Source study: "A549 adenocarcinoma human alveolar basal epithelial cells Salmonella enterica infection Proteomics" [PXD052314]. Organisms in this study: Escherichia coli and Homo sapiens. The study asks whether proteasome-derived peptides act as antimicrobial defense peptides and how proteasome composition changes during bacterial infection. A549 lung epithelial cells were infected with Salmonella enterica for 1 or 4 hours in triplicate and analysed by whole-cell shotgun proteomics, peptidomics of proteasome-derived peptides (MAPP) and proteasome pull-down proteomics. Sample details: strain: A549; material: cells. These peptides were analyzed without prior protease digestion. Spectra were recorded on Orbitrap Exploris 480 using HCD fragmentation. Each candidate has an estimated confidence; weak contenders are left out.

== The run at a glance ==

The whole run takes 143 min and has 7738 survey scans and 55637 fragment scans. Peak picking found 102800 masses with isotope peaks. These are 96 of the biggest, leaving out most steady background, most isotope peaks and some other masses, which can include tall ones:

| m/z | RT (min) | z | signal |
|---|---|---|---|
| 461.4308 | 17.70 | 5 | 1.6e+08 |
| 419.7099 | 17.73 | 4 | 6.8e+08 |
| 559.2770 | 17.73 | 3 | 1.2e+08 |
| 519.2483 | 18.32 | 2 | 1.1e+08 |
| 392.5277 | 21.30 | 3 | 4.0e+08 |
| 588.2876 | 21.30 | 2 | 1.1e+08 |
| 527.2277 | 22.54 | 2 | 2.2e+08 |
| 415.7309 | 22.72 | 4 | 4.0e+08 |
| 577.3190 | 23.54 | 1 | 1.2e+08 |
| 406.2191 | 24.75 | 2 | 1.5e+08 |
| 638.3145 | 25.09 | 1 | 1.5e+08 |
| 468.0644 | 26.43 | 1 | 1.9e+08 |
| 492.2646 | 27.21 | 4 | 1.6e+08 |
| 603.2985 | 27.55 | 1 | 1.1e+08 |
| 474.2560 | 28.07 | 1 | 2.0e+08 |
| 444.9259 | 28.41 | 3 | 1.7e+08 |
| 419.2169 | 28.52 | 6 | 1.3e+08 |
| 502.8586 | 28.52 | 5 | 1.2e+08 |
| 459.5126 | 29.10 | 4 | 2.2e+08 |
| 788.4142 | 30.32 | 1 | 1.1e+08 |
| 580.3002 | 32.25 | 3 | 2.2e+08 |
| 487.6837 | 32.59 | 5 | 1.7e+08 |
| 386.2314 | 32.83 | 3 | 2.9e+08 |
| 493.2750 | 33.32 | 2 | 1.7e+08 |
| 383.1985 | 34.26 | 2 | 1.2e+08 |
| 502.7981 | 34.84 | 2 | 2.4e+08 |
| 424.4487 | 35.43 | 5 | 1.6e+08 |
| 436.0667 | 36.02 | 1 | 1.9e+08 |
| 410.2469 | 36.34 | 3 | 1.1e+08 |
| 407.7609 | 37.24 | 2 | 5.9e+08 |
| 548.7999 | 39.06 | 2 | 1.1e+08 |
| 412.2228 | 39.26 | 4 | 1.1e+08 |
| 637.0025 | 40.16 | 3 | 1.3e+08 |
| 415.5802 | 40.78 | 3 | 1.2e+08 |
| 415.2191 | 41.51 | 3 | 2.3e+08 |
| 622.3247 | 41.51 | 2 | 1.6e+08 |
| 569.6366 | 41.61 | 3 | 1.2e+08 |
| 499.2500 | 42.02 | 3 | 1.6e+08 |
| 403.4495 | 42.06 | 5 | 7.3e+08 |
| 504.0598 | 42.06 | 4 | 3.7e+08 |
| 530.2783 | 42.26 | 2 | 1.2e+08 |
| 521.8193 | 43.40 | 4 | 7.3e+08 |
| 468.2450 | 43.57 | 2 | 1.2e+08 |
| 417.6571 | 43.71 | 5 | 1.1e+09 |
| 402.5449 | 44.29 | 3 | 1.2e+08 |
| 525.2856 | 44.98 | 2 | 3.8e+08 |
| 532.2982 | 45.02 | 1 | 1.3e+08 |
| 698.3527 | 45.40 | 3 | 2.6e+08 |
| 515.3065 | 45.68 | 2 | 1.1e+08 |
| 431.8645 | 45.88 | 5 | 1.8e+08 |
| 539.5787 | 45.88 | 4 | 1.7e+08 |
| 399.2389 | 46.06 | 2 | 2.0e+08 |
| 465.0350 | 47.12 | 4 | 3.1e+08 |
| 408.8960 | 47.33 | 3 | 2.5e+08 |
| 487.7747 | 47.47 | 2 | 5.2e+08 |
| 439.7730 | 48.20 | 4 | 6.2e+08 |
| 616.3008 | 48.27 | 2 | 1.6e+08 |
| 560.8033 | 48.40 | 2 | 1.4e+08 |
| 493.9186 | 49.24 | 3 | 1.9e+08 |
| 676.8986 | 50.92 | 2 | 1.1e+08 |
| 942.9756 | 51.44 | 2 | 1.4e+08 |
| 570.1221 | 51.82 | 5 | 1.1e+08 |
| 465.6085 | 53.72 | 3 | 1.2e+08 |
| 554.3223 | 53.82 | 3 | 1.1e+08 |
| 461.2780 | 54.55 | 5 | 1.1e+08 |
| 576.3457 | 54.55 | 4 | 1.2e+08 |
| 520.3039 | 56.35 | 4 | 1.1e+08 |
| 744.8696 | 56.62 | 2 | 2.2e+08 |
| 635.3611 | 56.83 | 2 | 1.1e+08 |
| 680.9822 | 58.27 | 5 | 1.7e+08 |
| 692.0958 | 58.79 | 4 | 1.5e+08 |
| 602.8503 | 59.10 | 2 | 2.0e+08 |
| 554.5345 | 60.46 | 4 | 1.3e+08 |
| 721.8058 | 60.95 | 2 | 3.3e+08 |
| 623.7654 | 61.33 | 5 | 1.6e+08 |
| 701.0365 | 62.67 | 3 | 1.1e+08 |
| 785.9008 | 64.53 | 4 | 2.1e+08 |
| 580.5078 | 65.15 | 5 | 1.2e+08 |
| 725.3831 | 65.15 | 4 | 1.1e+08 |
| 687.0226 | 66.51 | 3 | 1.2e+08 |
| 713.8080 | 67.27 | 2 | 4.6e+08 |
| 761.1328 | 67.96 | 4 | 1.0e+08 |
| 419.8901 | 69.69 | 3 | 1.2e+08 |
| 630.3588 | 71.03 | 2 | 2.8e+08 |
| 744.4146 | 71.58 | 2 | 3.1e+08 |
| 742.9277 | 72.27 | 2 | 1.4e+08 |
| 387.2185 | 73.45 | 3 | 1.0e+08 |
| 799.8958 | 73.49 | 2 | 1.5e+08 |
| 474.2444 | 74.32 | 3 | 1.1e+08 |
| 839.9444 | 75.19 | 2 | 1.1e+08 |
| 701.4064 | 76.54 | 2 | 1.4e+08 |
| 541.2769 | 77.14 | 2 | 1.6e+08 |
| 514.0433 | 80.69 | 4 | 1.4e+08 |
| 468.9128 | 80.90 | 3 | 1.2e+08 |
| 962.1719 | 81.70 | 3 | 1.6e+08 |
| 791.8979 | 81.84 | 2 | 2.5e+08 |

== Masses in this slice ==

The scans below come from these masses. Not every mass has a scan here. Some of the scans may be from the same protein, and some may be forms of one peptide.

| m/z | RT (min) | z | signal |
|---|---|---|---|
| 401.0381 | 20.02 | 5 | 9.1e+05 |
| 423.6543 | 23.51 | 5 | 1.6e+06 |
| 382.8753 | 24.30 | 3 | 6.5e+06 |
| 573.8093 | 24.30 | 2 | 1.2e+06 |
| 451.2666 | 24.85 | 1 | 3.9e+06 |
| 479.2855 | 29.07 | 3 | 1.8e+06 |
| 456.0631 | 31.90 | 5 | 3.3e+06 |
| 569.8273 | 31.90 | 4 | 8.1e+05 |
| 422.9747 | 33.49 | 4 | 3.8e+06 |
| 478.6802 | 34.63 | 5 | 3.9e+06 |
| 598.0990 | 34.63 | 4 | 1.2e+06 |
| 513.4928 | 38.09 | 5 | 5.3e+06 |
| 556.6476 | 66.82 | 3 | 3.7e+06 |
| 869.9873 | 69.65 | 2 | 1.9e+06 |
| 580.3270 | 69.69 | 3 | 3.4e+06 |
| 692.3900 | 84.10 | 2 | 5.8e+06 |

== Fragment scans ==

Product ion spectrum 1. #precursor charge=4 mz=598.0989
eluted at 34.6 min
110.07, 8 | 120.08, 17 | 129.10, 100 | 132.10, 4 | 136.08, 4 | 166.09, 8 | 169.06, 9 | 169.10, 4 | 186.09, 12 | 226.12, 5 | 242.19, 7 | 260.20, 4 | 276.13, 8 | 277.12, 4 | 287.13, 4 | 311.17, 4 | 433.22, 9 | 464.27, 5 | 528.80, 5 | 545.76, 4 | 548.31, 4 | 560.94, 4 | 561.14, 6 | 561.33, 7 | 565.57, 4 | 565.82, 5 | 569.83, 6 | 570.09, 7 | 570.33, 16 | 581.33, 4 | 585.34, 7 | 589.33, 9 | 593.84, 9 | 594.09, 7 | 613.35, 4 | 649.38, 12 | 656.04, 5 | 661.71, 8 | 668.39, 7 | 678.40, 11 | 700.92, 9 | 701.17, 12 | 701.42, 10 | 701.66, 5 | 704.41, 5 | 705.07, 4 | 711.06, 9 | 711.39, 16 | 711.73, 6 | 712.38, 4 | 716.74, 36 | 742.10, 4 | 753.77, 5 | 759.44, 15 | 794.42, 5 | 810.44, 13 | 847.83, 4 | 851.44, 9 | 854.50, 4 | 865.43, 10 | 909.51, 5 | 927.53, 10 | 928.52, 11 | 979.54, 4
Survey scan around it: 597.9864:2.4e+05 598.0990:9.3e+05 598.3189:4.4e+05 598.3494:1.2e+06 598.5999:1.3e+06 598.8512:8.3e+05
Assignments: 120.08 = immonium F, 166.09 = y1, 242.19 = b2, 276.13 = y2-H2O, 277.12 = y2-NH3, 287.13 = internal QAS, 569.83 = y19(4+), 585.34 = b10(2+), 593.84 = prec-NH3(4+), 594.09 = prec-NH3(4+) isotope, 649.38 = b11(2+), 678.40 = y17(3+), 716.74 = y18(3+), 742.10 = b19(3+), 759.44 = y19(3+), 794.42 = y6, 851.44 = y7, 979.54 = y8
Matches:
- LKDERIQASKKLKGPQKFQF | 0.90
From: 6-phosphogluconate dehydrogenase, decarboxylating (PGD, P52209)

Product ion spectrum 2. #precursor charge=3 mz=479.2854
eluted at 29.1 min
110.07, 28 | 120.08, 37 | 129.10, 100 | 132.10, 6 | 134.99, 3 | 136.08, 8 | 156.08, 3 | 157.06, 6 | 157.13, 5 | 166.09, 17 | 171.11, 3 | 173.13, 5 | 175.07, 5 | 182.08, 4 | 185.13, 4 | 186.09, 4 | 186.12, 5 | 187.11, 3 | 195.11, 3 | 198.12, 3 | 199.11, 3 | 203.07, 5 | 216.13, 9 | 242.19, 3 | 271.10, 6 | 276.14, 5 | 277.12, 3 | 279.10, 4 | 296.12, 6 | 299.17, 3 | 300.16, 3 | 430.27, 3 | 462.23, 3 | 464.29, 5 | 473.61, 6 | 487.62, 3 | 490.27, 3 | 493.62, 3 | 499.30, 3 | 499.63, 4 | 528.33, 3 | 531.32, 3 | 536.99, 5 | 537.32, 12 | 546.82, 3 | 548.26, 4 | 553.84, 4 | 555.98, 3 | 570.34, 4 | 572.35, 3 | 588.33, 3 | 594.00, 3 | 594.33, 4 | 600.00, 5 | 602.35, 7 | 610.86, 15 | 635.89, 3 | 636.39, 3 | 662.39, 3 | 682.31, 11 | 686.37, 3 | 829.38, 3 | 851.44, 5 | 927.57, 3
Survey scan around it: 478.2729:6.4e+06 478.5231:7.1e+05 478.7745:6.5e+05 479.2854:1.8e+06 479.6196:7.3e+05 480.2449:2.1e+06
Assignments: 120.08 = immonium F, 166.09 = y1, 198.12 = b2-H2O, 199.11 = b2-NH3, 216.13 = b2, 276.14 = y2-H2O, 277.12 = y2-NH3, 473.61 = prec-NH3(3+), 490.27 = y8(2+), 546.82 = y9(2+), 602.35 = y10-NH3(2+), 610.86 = y10(2+), 851.44 = y7
Matches:
- SKKLKGPQKFQF | 0.90
From: 6-phosphogluconate dehydrogenase, decarboxylating (PGD, P52209)

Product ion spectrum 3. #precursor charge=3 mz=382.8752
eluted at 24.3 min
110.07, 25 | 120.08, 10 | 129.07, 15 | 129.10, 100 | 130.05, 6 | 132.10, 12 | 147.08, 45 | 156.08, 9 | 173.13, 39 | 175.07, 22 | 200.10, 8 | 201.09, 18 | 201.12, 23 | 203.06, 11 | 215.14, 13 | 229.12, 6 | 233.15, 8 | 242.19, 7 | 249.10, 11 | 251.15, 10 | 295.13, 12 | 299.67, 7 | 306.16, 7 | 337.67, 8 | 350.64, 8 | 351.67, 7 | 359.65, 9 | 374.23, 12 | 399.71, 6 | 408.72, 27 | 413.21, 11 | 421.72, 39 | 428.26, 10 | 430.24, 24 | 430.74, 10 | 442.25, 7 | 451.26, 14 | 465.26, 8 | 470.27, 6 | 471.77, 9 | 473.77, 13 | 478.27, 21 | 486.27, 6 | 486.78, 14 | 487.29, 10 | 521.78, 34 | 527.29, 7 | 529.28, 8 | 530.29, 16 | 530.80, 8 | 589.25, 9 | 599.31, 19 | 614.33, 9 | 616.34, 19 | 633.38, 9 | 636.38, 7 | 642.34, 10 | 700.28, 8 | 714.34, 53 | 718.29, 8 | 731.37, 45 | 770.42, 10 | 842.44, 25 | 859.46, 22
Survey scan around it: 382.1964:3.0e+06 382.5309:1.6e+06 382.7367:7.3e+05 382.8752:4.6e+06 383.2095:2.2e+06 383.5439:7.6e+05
Assignments: 147.08 = a2, 173.13 = internal SL-CO, 175.07 = b2, 200.10 = y2-H2O, 201.09 = y2-NH3, 201.12 = internal SL, 242.19 = internal LK, 299.67 = y5-H2O(2+), 399.71 = b7-H2O(2+), 408.72 = b7(2+), 421.72 = y7-NH3(2+), 430.24 = y7(2+), 465.26 = b8(2+), 470.27 = y4-NH3, 478.27 = y8-NH3(2+), 486.78 = y8(2+), 521.78 = y9-NH3(2+), 527.29 = internal ERIQ, 529.28 = b9(2+), 530.29 = y9(2+), 599.31 = y5-NH3, 616.34 = y5, 714.34 = y6-NH3, 731.37 = y6, 842.44 = y7-NH3, 859.46 = y7
Matches:
- SSLKDERIQA | 0.99
From: 6-phosphogluconate dehydrogenase, decarboxylating (PGD, P52209)

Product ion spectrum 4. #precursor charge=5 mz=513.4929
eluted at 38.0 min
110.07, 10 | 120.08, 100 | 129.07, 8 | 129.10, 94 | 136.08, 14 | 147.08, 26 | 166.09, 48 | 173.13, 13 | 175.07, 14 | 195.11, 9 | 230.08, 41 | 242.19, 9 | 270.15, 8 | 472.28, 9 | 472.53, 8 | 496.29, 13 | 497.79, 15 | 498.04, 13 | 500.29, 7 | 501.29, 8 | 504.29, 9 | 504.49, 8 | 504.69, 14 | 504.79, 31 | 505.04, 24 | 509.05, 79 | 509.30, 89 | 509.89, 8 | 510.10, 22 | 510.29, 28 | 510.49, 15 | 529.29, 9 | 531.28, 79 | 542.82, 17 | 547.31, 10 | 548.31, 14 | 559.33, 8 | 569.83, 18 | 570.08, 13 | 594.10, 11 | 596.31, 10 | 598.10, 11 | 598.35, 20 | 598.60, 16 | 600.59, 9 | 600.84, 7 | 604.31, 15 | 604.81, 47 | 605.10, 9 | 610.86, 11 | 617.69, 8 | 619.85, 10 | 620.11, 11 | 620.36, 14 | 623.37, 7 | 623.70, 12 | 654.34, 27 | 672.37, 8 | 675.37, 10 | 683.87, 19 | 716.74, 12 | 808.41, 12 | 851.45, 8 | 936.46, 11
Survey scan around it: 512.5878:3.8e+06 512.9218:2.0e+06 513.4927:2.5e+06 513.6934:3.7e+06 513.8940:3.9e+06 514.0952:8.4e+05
Relative to scan 1, this peptide measures about 174.06 Da heavier. The peaks in common include that scan's y1, y7 and y18(3+). Shifted by that mass, divided by the ion's charge: that scan's b10(2+) to 672.37 (b12(2+) here).
Assignments: 120.08 = immonium F, 147.08 = a2, 166.09 = y1, 175.07 = b2, 270.15 = b3-H2O, 509.89 = prec-H2O(5+), 510.10 = prec-NH3(5+), 529.29 = b9(2+), 531.28 = b5, 610.86 = y10(2+), 672.37 = b12(2+), 716.74 = y18(3+), 851.45 = y7
Matches:
- SSLKDERIQASKKLKGPQKFQF | 0.90
From: 6-phosphogluconate dehydrogenase, decarboxylating (PGD, P52209)

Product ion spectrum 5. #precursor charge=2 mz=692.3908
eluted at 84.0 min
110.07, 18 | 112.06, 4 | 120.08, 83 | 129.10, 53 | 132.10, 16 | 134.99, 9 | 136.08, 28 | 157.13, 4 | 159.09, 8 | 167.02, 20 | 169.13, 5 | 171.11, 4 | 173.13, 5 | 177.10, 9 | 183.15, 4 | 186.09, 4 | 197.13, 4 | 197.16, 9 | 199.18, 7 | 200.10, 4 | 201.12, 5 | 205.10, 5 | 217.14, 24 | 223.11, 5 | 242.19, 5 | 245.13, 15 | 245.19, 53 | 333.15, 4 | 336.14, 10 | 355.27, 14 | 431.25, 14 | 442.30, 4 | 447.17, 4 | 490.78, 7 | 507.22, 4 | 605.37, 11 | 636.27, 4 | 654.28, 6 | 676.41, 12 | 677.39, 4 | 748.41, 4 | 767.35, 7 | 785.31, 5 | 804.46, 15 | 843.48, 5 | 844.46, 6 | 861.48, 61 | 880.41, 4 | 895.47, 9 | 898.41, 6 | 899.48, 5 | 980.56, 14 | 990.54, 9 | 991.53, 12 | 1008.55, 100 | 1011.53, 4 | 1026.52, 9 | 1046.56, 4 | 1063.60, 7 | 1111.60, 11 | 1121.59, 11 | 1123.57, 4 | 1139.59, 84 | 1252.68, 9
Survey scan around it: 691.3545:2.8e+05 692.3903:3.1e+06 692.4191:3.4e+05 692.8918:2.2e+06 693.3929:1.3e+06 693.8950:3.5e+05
Assignments: 120.08 = immonium F, 132.10 = y1, 136.08 = immonium Y, 173.13 = internal IS-CO, 177.10 = internal GF-CO, 186.09 = internal QG, 200.10 = internal AQ, 201.12 = internal IS, 205.10 = internal GF, 242.19 = b2, 245.19 = y2, 333.15 = internal QGF, 336.14 = internal GFM, 355.27 = b3, 431.25 = b8(2+), 442.30 = b4, 605.37 = b5, 676.41 = b6, 804.46 = b7, 844.46 = b8-NH3, 861.48 = b8, 980.56 = a9, 990.54 = b9-H2O, 991.53 = b9-NH3, 1008.55 = b9, 1111.60 = a10, 1121.59 = b10-H2O, 1139.59 = b10, 1252.68 = b11
Matches:
- KIISYAQGFMLL | 0.99
From: 6-phosphogluconate dehydrogenase, decarboxylating (PGD, P52209)

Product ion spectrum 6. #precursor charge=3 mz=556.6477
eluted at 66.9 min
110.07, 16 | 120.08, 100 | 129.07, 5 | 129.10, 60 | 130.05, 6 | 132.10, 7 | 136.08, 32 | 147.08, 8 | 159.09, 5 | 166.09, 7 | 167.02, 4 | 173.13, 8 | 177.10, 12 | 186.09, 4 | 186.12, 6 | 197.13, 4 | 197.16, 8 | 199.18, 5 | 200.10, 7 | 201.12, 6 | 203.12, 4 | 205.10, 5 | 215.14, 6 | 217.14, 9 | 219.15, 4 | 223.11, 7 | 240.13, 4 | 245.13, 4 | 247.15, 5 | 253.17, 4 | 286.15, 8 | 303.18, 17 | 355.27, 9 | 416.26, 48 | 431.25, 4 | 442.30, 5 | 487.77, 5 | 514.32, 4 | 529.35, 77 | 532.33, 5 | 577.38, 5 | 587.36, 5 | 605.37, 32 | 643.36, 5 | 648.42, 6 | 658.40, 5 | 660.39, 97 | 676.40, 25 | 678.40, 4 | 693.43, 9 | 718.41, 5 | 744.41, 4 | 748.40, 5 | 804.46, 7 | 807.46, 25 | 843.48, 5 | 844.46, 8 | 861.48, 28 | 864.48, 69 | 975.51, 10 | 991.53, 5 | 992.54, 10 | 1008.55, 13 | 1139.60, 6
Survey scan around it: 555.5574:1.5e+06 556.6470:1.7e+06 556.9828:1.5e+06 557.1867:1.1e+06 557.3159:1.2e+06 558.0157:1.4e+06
Compared with scan 5, this peptide measures about 284.15 Da heavier. Recurring here: that scan's b4, b5, b6, b7, b8, b8(2+), b9 and b10. Moved by the same mass: scan 5's y1 to 416.26 (y3 here), y2 to 529.35 (y4 here).
Assignments: 120.08 = immonium F, 129.07 = y1-H2O, 130.05 = y1-NH3, 136.08 = immonium Y, 147.08 = y1, 173.13 = internal IS-CO, 177.10 = internal GF-CO, 186.09 = internal QG, 200.10 = internal AQ, 201.12 = internal IS, 205.10 = internal GF, 217.14 = internal ML-CO, 245.13 = internal ML, 286.15 = y2-NH3, 303.18 = y2, 355.27 = b3, 416.26 = y3, 431.25 = b8(2+), 442.30 = b4, 529.35 = y4, 587.36 = b5-H2O, 605.37 = b5, 643.36 = y5-NH3, 658.40 = b6-H2O, 660.39 = y5, 676.40 = b6, 804.46 = b7, 807.46 = y6, 843.48 = b8-H2O, 844.46 = b8-NH3, 861.48 = b8, 864.48 = y7, 975.51 = y8-NH3, 991.53 = b9-NH3, 992.54 = y8, 1008.55 = b9, 1139.60 = b10
Matches:
- KIISYAQGFMLLRQ | 0.99
From: 6-phosphogluconate dehydrogenase, decarboxylating (PGD, P52209)

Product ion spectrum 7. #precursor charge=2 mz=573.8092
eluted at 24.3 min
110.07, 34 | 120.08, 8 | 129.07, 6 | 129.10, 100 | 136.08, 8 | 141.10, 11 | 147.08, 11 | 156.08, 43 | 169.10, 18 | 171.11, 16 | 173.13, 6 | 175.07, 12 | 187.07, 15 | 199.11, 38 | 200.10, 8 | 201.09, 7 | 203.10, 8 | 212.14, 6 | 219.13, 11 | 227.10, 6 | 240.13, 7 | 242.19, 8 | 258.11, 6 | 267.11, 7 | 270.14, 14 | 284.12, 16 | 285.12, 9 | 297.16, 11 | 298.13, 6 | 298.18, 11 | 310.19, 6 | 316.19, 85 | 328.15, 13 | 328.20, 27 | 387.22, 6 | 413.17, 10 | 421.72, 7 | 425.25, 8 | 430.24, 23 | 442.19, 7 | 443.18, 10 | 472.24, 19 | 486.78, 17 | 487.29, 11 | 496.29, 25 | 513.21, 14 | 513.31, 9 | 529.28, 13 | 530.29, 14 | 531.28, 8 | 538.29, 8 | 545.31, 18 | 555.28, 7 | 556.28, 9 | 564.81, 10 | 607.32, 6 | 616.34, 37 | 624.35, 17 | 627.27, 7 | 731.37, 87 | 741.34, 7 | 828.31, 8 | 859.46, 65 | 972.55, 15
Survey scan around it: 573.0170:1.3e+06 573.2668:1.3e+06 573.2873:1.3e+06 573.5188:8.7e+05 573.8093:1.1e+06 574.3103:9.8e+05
The same neutral mass as scan 3, at another charge and at about the same time. The peaks in common include that scan's b2, b9(2+), y5, y6, y7, y7(2+), y8(2+) and y9(2+).
Assignments: 147.08 = a2, 175.07 = b2, 200.10 = y2-H2O, 201.09 = y2-NH3, 270.14 = b3-H2O, 421.72 = y7-NH3(2+), 430.24 = y7(2+), 486.78 = y8(2+), 529.28 = b9(2+), 530.29 = y9(2+), 531.28 = b5, 564.81 = prec-H2O(2+), 616.34 = y5, 731.37 = y6, 859.46 = y7, 972.55 = y8
Matches:
- SSLKDERIQA | 0.99
From: 6-phosphogluconate dehydrogenase, decarboxylating (PGD, P52209)

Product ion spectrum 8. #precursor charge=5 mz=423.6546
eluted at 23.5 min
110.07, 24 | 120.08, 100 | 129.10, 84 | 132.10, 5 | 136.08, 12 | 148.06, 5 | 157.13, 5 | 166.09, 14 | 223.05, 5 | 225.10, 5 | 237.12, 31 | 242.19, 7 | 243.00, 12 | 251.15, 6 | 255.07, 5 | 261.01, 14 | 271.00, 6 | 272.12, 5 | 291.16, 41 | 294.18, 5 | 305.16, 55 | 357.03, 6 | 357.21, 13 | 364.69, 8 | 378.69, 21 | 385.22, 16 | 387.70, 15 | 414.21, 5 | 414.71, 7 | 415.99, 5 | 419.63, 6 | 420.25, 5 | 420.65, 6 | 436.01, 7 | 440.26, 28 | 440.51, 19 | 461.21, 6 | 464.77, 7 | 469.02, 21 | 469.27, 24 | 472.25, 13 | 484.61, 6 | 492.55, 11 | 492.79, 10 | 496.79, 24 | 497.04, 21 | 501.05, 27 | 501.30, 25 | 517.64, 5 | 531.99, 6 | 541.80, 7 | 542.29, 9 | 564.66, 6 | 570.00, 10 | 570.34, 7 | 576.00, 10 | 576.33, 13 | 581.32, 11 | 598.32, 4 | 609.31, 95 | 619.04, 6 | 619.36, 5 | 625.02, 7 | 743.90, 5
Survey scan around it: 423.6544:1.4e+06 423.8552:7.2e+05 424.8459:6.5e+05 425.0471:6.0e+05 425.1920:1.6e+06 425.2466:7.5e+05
Relative to scan 1, the neutral mass is about 275.13 Da lighter. The peaks in common include scan 1's b2 and y1. Shifted by that mass, divided by the ion's charge: that scan's y18(3+) to 625.02 (y16(3+) here).
Assignments: 120.08 = immonium F, 166.09 = y1, 242.19 = b2, 294.18 = y2, 357.21 = b3, 420.25 = prec-NH3(5+), 576.33 = b10-H2O(2+), 625.02 = y16(3+)
Matches:
- LKDERIQASKKLKGPQKF | 0.60
- other | 0.40
From: 6-phosphogluconate dehydrogenase, decarboxylating (PGD, P52209), if the peptide is right

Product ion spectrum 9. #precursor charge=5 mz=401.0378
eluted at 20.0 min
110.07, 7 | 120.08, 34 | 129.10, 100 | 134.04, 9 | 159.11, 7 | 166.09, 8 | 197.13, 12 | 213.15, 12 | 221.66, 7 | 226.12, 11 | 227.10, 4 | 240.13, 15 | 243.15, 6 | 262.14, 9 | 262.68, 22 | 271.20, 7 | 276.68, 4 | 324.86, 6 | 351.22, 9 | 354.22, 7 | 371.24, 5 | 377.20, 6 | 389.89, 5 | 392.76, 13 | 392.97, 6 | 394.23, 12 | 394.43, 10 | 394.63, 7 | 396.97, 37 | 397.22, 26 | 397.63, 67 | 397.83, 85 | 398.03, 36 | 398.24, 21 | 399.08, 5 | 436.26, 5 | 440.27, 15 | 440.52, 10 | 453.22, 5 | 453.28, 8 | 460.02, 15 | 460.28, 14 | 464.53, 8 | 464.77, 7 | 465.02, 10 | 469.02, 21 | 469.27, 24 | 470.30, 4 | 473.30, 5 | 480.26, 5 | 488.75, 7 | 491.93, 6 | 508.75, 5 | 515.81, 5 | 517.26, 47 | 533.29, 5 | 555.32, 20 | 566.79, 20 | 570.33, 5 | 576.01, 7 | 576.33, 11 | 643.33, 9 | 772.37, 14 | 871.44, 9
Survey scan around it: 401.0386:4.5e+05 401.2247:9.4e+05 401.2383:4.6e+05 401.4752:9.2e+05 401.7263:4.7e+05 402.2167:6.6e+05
Assignments: 120.08 = immonium F, 166.09 = y1, 226.12 = b2-H2O, 227.10 = b2-NH3, 377.20 = b6-NH3(2+), 397.63 = prec-NH3(5+), 397.83 = prec-NH3(5+) isotope, 398.03 = prec-NH3(5+) 2nd isotope, 398.24 = prec-NH3(5+) 3rd isotope, 473.30 = y8(2+)
Matches:
- KDERIQASKKLKGPQKF | 0.60
- other | 0.40
From: 6-phosphogluconate dehydrogenase, decarboxylating (PGD, P52209), if the peptide is right

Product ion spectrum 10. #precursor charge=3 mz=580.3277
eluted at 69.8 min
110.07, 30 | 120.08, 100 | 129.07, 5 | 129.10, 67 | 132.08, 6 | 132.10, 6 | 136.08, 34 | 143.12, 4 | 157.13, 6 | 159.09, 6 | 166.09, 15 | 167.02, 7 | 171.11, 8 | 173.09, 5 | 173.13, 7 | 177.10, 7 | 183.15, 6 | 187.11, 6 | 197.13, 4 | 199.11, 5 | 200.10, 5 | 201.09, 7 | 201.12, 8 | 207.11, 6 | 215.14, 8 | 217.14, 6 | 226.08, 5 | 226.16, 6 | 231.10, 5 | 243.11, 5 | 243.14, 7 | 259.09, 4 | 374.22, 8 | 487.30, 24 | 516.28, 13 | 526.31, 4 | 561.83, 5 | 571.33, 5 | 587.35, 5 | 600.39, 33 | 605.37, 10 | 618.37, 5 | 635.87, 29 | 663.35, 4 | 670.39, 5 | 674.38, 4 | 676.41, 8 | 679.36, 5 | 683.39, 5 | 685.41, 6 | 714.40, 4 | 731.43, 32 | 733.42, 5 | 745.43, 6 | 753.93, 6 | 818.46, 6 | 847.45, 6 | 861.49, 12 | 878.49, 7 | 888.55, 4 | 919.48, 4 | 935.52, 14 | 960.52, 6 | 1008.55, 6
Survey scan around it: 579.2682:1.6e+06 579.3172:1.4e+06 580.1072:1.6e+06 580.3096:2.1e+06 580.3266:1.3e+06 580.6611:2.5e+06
Compared with scan 6, this peptide measures about 71.04 Da heavier. Recurring here: that scan's b5, b6, b8 and b9. Moved by the same mass: scan 6's y2 to 374.22 (y3 here), y3 to 487.30 (y4 here), y4 to 600.39 (y5 here), y5 to 731.43 (y6 here), y6 to 878.49 (y7 here).
Assignments: 120.08 = immonium F, 136.08 = immonium Y, 173.13 = internal IS-CO, 200.10 = y2-H2O, 201.09 = y2-NH3, 201.12 = internal IS, 374.22 = y3, 487.30 = y4, 600.39 = y5, 605.37 = b5, 674.38 = b12-H2O(2+), 676.41 = b6, 714.40 = y6-NH3, 731.43 = y6, 861.49 = b8, 878.49 = y7, 935.52 = y8, 1008.55 = b9
Matches:
- KIISYAQGFMLLRQA | 0.99
From: 6-phosphogluconate dehydrogenase, decarboxylating (PGD, P52209)

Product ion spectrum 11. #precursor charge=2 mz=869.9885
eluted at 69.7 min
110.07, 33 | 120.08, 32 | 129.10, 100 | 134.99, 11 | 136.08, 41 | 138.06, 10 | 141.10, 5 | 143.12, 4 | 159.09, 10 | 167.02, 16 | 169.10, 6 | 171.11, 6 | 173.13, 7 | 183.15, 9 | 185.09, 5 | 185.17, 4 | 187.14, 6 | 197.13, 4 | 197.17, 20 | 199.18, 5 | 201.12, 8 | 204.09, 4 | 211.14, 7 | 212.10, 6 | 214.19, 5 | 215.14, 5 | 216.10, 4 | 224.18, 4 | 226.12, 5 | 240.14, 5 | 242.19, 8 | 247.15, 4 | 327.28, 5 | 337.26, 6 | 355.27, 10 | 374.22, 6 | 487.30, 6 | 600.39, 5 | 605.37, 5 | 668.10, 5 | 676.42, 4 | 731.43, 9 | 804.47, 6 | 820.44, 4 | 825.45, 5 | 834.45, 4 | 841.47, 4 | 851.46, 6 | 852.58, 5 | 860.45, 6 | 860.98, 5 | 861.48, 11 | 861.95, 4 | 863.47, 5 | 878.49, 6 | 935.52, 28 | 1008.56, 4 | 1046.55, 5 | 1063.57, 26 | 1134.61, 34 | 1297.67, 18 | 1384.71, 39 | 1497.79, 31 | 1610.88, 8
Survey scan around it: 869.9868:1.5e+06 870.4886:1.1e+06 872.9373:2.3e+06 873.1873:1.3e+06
The same neutral mass as scan 10, in a different charge state and at about the same time. The peaks in common include scan 10's b8, b9, y3, y4, y5, y6, y7 and y8.
Assignments: 120.08 = immonium F, 136.08 = immonium Y, 173.13 = internal IS-CO, 201.12 = internal IS, 214.19 = a2, 224.18 = b2-H2O, 242.19 = b2, 327.28 = a3, 337.26 = b3-H2O, 355.27 = b3, 374.22 = y3, 487.30 = y4, 600.39 = y5, 605.37 = b5, 731.43 = y6, 804.47 = b7, 860.98 = prec-H2O(2+), 861.48 = b8, 878.49 = y7, 935.52 = y8, 1008.56 = b9, 1046.55 = y9-NH3, 1063.57 = y9, 1134.61 = y10, 1297.67 = y11, 1384.71 = y12, 1497.79 = y13, 1610.88 = y14
Matches:
- KIISYAQGFMLLRQA | 0.99
From: 6-phosphogluconate dehydrogenase, decarboxylating (PGD, P52209)

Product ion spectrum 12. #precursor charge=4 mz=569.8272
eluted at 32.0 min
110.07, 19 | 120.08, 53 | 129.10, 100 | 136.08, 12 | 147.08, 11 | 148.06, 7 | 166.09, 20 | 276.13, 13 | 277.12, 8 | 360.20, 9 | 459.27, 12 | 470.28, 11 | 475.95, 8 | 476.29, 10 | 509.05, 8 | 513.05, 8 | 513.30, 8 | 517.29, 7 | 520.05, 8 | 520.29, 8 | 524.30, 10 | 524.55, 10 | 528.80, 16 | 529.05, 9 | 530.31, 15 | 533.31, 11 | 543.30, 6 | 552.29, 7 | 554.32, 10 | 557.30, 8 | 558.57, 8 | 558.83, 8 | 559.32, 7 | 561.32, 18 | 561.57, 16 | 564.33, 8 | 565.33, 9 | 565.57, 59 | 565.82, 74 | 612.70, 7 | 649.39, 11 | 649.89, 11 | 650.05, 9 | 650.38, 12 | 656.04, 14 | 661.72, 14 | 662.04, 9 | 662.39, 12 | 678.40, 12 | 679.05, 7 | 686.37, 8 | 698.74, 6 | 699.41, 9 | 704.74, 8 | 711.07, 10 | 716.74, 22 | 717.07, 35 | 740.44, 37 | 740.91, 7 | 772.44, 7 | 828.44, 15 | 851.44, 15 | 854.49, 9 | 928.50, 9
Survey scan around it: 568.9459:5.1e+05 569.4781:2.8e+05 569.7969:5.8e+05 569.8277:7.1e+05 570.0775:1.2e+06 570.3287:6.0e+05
Relative to scan 1, this peptide measures about 113.09 Da lighter. Shared peaks include that scan's y1, y7, y17(3+) and y18(3+). Shifted by that mass, divided by the ion's charge: scan 1's b10(2+) to 528.80 (b9(2+) here).
Assignments: 120.08 = immonium F, 166.09 = y1, 276.13 = y2-H2O, 277.12 = y2-NH3, 475.95 = b12(3+), 476.29 = b12(3+) isotope, 509.05 = y17(4+), 528.80 = b9(2+), 552.29 = y4-NH3, 565.33 = prec-H2O(4+), 565.57 = prec-NH3(4+), 565.82 = prec-NH3(4+) isotope, 612.70 = b16(3+), 649.39 = b11(2+), 649.89 = b11(2+) isotope, 661.72 = b17(3+), 678.40 = y17(3+), 716.74 = y18(3+), 717.07 = y18(3+) isotope, 851.44 = y7, 854.49 = b15(2+), 928.50 = b8
Matches:
- KDERIQASKKLKGPQKFQF | 0.98
From: 6-phosphogluconate dehydrogenase, decarboxylating (PGD, P52209)

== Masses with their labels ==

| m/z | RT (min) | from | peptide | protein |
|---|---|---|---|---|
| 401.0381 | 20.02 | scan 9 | KDERIQASKKLKGPQKF (uncertain) | PGD, if the peptide is right |
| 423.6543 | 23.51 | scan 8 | LKDERIQASKKLKGPQKF (uncertain) | PGD, if the peptide is right |
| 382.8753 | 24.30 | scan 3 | SSLKDERIQA | PGD |
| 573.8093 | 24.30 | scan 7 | SSLKDERIQA | PGD |
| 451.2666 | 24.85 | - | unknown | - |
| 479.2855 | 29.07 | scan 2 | SKKLKGPQKFQF | PGD |
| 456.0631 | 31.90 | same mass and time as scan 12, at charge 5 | KDERIQASKKLKGPQKFQF | PGD |
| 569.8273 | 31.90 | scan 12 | KDERIQASKKLKGPQKFQF | PGD |
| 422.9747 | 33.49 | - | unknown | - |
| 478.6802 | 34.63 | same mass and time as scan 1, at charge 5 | LKDERIQASKKLKGPQKFQF | PGD |
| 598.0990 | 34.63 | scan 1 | LKDERIQASKKLKGPQKFQF | PGD |
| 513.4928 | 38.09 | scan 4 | SSLKDERIQASKKLKGPQKFQF | PGD |
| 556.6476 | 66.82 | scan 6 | KIISYAQGFMLLRQ | PGD |
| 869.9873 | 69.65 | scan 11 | KIISYAQGFMLLRQA | PGD |
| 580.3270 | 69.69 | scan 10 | KIISYAQGFMLLRQA | PGD |
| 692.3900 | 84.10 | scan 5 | KIISYAQGFMLL | PGD |

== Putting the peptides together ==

- Scans 1, 2, 3, 4, 5, 6, 7, 10, 11 and 12: 8 peptides of 6-phosphogluconate dehydrogenase, decarboxylating (PGD, P52209). These scans cover residues 291-312 and 331-345 of its 483 residues. Scans 8 and 9 may belong here too.